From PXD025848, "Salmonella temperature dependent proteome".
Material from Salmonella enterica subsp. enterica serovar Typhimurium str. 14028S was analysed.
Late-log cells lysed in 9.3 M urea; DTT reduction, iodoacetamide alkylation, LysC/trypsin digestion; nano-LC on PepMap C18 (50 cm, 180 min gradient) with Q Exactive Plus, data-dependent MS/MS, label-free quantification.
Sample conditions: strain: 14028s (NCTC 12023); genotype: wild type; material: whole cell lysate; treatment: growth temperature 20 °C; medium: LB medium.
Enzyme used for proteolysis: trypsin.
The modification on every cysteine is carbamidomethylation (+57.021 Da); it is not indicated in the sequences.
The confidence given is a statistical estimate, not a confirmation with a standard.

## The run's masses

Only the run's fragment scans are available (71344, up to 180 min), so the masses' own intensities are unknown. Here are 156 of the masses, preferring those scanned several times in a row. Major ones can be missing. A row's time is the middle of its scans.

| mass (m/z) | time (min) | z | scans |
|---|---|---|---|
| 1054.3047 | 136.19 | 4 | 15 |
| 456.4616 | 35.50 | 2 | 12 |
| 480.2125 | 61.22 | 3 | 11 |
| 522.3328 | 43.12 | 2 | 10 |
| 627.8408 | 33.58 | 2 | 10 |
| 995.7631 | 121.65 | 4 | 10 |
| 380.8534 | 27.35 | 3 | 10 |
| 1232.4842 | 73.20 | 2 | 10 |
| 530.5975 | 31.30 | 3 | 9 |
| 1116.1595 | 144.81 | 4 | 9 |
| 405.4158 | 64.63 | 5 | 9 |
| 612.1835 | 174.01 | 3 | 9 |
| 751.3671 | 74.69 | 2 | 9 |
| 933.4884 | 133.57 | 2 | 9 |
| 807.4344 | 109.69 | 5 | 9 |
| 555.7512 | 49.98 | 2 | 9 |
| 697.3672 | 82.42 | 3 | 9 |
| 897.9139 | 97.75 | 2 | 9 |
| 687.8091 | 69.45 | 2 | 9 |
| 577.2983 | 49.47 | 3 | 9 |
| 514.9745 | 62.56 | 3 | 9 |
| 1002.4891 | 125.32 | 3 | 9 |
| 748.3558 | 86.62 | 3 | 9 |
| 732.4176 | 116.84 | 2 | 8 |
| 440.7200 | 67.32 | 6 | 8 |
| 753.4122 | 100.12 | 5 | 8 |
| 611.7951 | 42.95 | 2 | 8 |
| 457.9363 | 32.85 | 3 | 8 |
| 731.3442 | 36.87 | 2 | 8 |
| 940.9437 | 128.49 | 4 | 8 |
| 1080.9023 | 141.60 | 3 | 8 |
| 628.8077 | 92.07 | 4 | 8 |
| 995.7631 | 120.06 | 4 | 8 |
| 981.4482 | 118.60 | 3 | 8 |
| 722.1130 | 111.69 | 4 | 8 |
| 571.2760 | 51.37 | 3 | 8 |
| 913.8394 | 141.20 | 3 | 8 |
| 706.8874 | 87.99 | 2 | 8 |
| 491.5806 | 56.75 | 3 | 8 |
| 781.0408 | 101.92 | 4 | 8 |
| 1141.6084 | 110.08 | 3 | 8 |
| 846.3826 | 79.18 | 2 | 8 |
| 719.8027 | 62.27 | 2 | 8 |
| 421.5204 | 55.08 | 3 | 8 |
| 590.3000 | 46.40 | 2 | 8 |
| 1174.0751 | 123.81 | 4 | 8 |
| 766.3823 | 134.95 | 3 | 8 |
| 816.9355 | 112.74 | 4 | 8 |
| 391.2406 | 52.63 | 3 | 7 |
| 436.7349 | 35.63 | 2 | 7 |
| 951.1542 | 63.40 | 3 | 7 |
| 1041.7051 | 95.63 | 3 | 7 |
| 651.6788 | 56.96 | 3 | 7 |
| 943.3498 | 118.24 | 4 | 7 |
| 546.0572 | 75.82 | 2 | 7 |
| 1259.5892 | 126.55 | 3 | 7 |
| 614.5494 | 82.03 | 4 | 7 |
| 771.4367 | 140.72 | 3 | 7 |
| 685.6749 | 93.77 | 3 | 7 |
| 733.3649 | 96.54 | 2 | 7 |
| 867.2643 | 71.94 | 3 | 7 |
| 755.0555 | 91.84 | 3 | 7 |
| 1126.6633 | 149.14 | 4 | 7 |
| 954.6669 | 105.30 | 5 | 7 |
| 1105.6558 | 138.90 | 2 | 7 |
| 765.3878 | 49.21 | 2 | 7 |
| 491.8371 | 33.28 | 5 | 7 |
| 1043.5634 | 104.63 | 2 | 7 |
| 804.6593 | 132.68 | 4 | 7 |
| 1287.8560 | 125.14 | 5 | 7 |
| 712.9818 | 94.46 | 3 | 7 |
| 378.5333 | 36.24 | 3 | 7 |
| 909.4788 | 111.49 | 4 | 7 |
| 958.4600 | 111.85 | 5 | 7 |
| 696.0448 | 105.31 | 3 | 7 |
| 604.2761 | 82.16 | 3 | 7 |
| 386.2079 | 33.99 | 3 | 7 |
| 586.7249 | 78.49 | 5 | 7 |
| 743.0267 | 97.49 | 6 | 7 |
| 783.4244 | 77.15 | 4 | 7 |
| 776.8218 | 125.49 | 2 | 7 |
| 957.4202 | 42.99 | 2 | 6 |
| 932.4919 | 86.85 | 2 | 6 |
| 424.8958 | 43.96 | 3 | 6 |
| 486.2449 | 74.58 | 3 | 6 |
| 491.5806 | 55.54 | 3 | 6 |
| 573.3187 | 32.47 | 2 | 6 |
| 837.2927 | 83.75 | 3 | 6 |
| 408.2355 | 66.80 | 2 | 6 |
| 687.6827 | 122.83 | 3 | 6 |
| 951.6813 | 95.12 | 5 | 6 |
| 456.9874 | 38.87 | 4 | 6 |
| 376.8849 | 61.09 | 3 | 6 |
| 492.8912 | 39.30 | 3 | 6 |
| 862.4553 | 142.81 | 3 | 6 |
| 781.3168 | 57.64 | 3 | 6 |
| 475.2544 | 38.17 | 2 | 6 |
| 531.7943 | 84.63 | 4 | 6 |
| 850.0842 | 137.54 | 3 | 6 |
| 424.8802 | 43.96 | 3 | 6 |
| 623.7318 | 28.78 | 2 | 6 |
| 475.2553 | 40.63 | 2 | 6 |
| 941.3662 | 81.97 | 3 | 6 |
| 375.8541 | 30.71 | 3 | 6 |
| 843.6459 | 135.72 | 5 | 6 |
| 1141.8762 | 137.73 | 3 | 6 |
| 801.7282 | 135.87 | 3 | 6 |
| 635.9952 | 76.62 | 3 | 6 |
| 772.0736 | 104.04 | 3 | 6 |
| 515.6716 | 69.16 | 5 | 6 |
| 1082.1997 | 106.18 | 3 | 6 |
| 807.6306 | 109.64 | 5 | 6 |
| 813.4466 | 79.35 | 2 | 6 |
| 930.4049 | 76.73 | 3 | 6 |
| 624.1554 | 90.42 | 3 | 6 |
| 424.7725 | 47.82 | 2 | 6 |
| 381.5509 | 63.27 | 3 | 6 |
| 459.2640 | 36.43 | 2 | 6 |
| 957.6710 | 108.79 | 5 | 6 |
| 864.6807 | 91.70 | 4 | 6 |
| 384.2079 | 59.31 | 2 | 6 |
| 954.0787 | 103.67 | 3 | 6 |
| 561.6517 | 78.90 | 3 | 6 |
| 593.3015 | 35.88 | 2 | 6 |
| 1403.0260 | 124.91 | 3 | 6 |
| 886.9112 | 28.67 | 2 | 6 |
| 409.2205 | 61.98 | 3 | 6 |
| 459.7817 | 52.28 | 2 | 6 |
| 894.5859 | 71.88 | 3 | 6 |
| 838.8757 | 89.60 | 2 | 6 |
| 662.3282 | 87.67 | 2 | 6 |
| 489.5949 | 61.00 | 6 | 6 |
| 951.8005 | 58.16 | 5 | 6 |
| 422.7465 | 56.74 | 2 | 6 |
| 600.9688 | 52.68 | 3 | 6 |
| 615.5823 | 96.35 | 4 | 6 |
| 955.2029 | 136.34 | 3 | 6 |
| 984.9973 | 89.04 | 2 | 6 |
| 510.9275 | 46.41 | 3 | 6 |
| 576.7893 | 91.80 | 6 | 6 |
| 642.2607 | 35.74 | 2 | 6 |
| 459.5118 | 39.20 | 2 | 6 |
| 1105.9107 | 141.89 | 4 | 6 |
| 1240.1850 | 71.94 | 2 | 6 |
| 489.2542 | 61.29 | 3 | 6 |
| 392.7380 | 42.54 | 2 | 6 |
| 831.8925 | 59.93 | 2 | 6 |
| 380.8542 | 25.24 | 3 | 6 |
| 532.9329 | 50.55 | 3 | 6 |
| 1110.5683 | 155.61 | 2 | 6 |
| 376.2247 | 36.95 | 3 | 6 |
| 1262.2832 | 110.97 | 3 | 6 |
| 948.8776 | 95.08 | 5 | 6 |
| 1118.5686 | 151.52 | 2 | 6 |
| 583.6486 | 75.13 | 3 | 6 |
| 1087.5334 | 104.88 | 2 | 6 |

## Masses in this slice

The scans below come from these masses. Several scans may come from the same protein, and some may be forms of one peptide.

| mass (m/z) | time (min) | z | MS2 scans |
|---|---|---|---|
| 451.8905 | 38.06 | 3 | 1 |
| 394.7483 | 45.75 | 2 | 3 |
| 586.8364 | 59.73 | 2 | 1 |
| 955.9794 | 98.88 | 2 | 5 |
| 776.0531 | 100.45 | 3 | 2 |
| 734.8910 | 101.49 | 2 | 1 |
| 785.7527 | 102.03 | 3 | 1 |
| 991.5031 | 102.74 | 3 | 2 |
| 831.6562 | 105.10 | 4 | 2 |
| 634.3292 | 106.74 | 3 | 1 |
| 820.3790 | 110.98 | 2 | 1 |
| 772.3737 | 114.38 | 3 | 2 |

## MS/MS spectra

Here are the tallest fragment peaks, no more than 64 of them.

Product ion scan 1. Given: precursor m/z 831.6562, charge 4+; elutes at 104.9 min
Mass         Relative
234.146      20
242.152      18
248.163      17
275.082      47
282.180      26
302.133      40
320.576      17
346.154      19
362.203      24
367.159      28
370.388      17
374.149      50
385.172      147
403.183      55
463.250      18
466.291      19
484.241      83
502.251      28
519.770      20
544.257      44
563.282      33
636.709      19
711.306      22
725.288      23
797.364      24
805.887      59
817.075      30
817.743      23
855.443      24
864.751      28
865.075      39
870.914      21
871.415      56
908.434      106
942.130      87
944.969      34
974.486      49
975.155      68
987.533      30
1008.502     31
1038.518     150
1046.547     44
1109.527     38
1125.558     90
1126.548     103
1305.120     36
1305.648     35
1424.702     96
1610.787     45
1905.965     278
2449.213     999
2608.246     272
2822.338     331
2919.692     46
Call: SDVTVVNCPTCGKPVVWGEISPFRPFCSK
How sure: 90%
Also possible: none
Explained peaks: y2 (234.146), int. NC (275.082), b3 (302.133), int. CGK (346.154), int. VNC (374.149), b4-H2O (385.172), b4 (403.183), b5-H2O (484.241), b5 (502.251), y8^2 (519.770), int. PTCGK (544.257), y9^2 (563.282), y13-NH3^2 (797.364), y13^2 (805.887), y21^3 (817.075), y14^2 (855.443), y23^3 (908.434), y16-NH3^2 (944.969), y25^3 (974.486), y8 (1038.518), y9 (1125.558), y22^2 (1305.120), y12 (1424.702), y13 (1610.787), y16 (1905.965), y21 (2449.213), y24 (2822.338)

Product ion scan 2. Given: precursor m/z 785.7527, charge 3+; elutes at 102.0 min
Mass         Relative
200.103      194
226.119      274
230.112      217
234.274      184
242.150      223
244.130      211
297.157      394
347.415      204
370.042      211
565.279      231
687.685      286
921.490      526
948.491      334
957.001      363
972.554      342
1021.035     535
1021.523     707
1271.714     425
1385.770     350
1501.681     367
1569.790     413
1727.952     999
Call: AATAGAANSAALDAQVADIEQRLK
How sure: 90%
Also possible: none
Explained peaks: int. AQ (200.103), b3-H2O (226.119), int. TAG (230.112), b3 (244.130), b4-H2O (297.157), y17^2 (921.490), y18-NH3^2 (948.491), y18^2 (957.001), y8 (972.554), y20^2 (1021.035), y16 (1727.952)

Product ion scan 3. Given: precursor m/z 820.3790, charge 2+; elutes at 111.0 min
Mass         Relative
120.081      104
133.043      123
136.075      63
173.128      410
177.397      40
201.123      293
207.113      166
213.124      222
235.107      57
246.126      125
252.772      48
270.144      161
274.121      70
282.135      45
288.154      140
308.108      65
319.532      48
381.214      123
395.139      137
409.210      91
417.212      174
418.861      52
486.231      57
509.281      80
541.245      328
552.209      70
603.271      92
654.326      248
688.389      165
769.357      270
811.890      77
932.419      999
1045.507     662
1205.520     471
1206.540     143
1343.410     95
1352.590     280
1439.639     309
Call: SLSFCIYDICYAK
How sure: 99%
Also possible: none
Explained peaks: immonium F (120.081), immonium C(cam) (133.043), immonium Y (136.075), a2 (173.128), b2 (201.123), int. SF-CO (207.113), int. SF (235.107), int. CI-CO (246.126), b3-H2O (270.144), int. CI (274.121), b3 (288.154), int. FC (308.108), y3 (381.214), int. SFC (395.139), b4-H2O (417.212), y4 (541.245), int. CIYD (552.209), y9^2 (603.271), y5 (654.326), y6 (769.357), y7 (932.419), y8 (1045.507), y10 (1352.590), y11 (1439.639)

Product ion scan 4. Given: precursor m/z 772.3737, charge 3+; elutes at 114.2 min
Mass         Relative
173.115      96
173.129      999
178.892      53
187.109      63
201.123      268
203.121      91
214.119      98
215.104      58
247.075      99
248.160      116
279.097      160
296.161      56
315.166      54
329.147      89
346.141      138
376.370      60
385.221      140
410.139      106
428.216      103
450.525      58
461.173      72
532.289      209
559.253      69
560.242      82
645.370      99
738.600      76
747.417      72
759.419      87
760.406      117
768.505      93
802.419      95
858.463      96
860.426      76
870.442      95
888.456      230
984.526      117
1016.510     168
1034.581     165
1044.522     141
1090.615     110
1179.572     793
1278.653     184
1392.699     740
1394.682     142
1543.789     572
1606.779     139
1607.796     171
Call: SLYDMVDVNVYQENIFHTK
How sure: 99%
Also possible: none
Explained peaks: a2 (173.129), int. VD-CO (187.109), b2 (201.123), int. VN (214.119), int. VD (215.104), int. DM (247.075), y2 (248.160), int. YD (279.097), int. DVN (329.147), int. DMV (346.141), y3 (385.221), int. YDM (410.139), int. VDVN (428.216), int. DMVD (461.173), y4 (532.289), y5 (645.370), y6 (759.419), y7-H2O (870.442), y7 (888.456), y8 (1016.510), y9 (1179.572), y10 (1278.653), y11 (1392.699), y13 (1606.779), y13 isotope (1607.796)

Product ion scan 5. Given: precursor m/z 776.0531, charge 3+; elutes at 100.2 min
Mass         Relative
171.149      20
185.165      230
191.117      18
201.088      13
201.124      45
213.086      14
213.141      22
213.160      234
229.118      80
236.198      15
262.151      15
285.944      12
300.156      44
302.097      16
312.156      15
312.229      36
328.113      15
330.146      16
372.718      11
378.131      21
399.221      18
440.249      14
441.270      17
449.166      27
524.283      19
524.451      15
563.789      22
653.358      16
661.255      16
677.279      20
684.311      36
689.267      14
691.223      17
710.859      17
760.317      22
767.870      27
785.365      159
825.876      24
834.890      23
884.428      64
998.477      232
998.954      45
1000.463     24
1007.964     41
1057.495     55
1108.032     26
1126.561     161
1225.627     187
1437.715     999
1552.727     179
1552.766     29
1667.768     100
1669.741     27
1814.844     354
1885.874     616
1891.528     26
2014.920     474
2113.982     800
Call: IVVEAFDDPDVKNVTCYVSR
How sure: 99%
Also possible: none
Explained peaks: a2 (185.165), int. EA (201.088), int. VT (201.124), int. DP (213.086), b2 (213.160), int. VE (229.118), y2 (262.151), int. VEA (300.156), int. PDV (312.156), b3 (312.229), int. DDP (328.113), int. FDD (378.131), int. VVEA (399.221), int. PDVK (440.249), b4 (441.270), int. AFDD (449.166), y4 (524.283), y9^2 (563.789), int. PDVKNV (653.358), y5 (684.311), y13-H2O^2 (767.870), y6 (785.365), y14-NH3^2 (825.876), y7 (884.428), y8 (998.477), y17-H2O^2 (998.954), y17^2 (1007.964), y18^2 (1057.495), y9 (1126.561), y10 (1225.627), y12 (1437.715), y13 (1552.727), y14 (1667.768), y15 (1814.844), y16 (1885.874), y17 (2014.920), y18 (2113.982)

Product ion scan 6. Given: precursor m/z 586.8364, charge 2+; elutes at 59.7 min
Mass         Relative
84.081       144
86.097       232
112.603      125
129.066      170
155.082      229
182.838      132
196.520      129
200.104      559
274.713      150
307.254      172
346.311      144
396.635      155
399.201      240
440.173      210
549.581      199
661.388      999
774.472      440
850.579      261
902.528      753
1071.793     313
Call: AGAAGAISGSAIVK
How sure: 90%
Also possible: none
Explained peaks: immonium K-NH3 (84.081), immonium L/I (86.097), b2 (129.066), b3 (200.104), b6 (399.201), y7 (661.388), y8 (774.472), y10 (902.528)

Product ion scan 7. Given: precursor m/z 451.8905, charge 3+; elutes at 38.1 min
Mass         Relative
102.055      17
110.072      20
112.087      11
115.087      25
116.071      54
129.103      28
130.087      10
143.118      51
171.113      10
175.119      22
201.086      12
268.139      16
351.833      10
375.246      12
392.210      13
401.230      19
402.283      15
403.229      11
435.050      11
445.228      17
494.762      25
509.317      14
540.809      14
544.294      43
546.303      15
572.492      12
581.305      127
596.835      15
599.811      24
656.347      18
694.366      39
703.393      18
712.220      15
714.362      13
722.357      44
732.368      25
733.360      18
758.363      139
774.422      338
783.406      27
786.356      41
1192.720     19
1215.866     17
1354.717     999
Call: TTIEYRHDYR
How sure: 35%
Also possible: none of these - 65%
Explained peaks: immonium E (102.055), immonium H (110.072), immonium R-NH3 (112.087), y1 (175.119), b4 (445.228)

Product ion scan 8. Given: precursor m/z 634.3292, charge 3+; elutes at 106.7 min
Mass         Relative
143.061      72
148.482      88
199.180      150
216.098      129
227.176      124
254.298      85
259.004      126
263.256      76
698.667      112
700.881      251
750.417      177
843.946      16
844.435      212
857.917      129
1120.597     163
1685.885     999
Call: SQADVDTAQRLAEDILR
How sure: 60%
Also possible: none of these - 40%
Explained peaks: int. IL-CO (199.180), b2 (216.098), int. IL (227.176), y12^2 (700.881), y13^2 (750.417), y15 (1685.885)

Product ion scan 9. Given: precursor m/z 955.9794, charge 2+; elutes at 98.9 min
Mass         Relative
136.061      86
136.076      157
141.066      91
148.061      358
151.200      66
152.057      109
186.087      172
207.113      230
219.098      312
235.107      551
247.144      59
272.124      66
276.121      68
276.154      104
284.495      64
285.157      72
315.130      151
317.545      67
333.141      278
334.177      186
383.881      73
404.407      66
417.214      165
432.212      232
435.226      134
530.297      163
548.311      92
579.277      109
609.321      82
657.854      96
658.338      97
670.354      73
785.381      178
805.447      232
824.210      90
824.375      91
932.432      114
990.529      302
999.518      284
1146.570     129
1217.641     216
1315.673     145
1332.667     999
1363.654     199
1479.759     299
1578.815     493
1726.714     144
Call: AYVTLKEGQNLDFVGGAE
How sure: 99%
Also possible: none
Explained peaks: immonium Y (136.076), y1 (148.061), int. GQ (186.087), a2 (207.113), y2 (219.098), b2 (235.107), int. FV (247.144), y3 (276.121), int. VGGA (285.157), y4-H2O (315.130), y4 (333.141), b3 (334.177), b4-H2O (417.214), y5 (432.212), b4 (435.226), b5-H2O (530.297), b5 (548.311), y6 (579.277), b11^2 (609.321), b12-NH3^2 (658.338), b7 (805.447), b9 (990.529), b11 (1217.641), b12-NH3 (1315.673), b12 (1332.667), y13 (1363.654), b13 (1479.759), b14 (1578.815)

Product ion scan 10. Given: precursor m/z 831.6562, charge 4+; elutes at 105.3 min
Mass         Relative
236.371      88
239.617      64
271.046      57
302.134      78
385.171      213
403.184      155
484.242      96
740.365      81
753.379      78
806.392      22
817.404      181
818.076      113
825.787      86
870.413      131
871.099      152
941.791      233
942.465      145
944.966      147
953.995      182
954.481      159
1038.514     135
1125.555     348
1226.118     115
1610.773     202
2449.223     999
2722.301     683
The same precursor as scan 1 and at about the same time. Recurring here: that scan's b3, b4, y8, y9, y13 and y21.
Call: SDVTVVNCPTCGKPVVWGEISPFRPFCSK
How sure: 90%
Also possible: none
Explained peaks: b3 (302.134), b4-H2O (385.171), b4 (403.184), b5-H2O (484.242), y22^3 (870.413), y16-NH3^2 (944.966), y8 (1038.514), y9 (1125.555), y13 (1610.773), y21 (2449.223)

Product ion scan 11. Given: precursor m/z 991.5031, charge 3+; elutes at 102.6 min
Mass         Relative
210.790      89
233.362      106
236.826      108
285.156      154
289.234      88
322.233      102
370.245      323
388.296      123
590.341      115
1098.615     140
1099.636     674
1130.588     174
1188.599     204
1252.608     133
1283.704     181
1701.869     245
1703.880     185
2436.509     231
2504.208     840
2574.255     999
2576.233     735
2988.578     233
Call: GGLGLAEDTSDAAISCQQVGPIELSDKIK
How sure: 90%
Also possible: none
Explained peaks: b4 (285.156), y3 (388.296), y5 (590.341), y10 (1099.636), y21^2 (1130.588), y23^2 (1252.608), y15 (1701.869), y23 (2504.208)

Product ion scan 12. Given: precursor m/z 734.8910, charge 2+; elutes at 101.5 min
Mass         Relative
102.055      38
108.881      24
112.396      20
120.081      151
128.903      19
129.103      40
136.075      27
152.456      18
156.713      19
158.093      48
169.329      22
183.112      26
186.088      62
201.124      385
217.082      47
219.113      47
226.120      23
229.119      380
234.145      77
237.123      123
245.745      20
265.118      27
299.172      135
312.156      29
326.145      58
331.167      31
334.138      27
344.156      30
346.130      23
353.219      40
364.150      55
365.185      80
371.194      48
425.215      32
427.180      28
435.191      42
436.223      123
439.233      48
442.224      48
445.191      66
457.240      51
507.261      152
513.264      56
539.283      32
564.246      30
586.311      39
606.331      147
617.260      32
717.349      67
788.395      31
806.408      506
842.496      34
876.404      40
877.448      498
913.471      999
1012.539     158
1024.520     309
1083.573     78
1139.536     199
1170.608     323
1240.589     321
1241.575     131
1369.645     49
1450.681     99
Call: NAISAVPVMPWRQ
How sure: 99%
Also possible: none
Explained peaks: a2 (158.093), b2 (186.088), b3 (299.172), b5-H2O (439.233), b5 (457.240), b6-NH3 (539.283), y4 (586.311), y5 (717.349), y7 (913.471), y8 (1012.539), y9 (1083.573), y10 (1170.608)
Probably co-isolated: VETDFAAEVAAMSK [z=2] - b2 (229.119), y2 (234.145), y3 (365.185), y4 (436.223), b4 (445.191), y5 (507.261), y6 (606.331), y8 (806.408), y9 (877.448), y10 (1024.520), y11 (1139.536), y12 (1240.589)

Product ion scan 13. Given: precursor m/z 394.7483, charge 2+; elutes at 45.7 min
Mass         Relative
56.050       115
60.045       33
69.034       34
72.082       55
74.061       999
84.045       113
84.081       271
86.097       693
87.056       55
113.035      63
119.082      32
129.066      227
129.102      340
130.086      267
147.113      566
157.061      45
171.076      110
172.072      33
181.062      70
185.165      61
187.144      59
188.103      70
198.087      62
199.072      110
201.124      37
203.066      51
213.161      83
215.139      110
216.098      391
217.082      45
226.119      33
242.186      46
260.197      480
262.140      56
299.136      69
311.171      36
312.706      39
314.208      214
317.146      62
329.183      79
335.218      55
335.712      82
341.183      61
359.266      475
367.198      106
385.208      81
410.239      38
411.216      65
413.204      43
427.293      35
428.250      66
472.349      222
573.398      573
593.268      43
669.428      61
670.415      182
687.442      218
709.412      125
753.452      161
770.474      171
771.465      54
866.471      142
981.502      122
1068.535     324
Call: TNTIVLK
How sure: 99%
Also possible: none
Explained peaks: immonium V (72.082), a1 (74.061), immonium K-NH3 (84.081), immonium L/I (86.097), immonium N (87.056), y1-H2O (129.102), y1-NH3 (130.086), y1 (147.113), int. IV-CO (185.165), int. TI-CO (187.144), a2 (188.103), b2-H2O (198.087), b2-NH3 (199.072), int. IV (213.161), int. TI (215.139), b2 (216.098), y2-H2O (242.186), y2 (260.197), b3-H2O (299.136), int. NTI-H2O (311.171), int. TIV (314.208), b3 (317.146), int. NTI (329.183), y6-H2O^2 (335.218), y6-NH3^2 (335.712), y3 (359.266), b4-NH3 (413.204), int. TIVL (427.293), int. NTIV (428.250), y4 (472.349), y5 (573.398), y6-H2O (669.428), y6-NH3 (670.415), y6 (687.442)

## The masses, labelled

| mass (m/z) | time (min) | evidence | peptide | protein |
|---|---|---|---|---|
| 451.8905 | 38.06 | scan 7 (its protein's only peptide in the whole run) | TTIEYRHDYR (only a guess) | Oligogalacturonate-specific porin KdgM family protein (A0A3V4R8M1), if the peptide is right (rests on one peptide) |
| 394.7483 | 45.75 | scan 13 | TNTIVLK | rplW |
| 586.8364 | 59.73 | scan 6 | AGAAGAISGSAIVK | trpA |
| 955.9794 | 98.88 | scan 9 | AYVTLKEGQNLDFVGGAE | rplW |
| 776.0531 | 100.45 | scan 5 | IVVEAFDDPDVKNVTCYVSR | creA |
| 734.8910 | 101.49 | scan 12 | NAISAVPVMPWRQ | creA |
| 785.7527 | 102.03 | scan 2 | AATAGAANSAALDAQVADIEQRLK | frdA |
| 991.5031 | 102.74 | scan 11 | GGLGLAEDTSDAAISCQQVGPIELSDKIK | creA |
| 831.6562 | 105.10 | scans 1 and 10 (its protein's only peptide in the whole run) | SDVTVVNCPTCGKPVVWGEISPFRPFCSK | yacG (rests on one peptide) |
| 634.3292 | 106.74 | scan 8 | SQADVDTAQRLAEDILR (uncertain) | yjdC, if the peptide is right |
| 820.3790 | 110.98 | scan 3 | SLSFCIYDICYAK | speD |
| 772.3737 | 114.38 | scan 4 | SLYDMVDVNVYQENIFHTK | speD |

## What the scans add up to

- Scans 3 and 4: 2 peptides of S-adenosylmethionine decarboxylase proenzyme (speD, Q8ZRS4). These scans cover residues 15-27 and 198-216 of its 264 residues.
- Scans 5, 11 and 12: 3 peptides of Protein CreA (creA, A0A0F6BBD3). These scans cover residues 40-59, 67-95 and 145-157 of its 157 residues.
- Scans 9 and 13: 2 peptides of Large ribosomal subunit protein uL23 (rplW, Q7CPL3). These scans cover residues 27-33 and 83-100 of its 100 residues.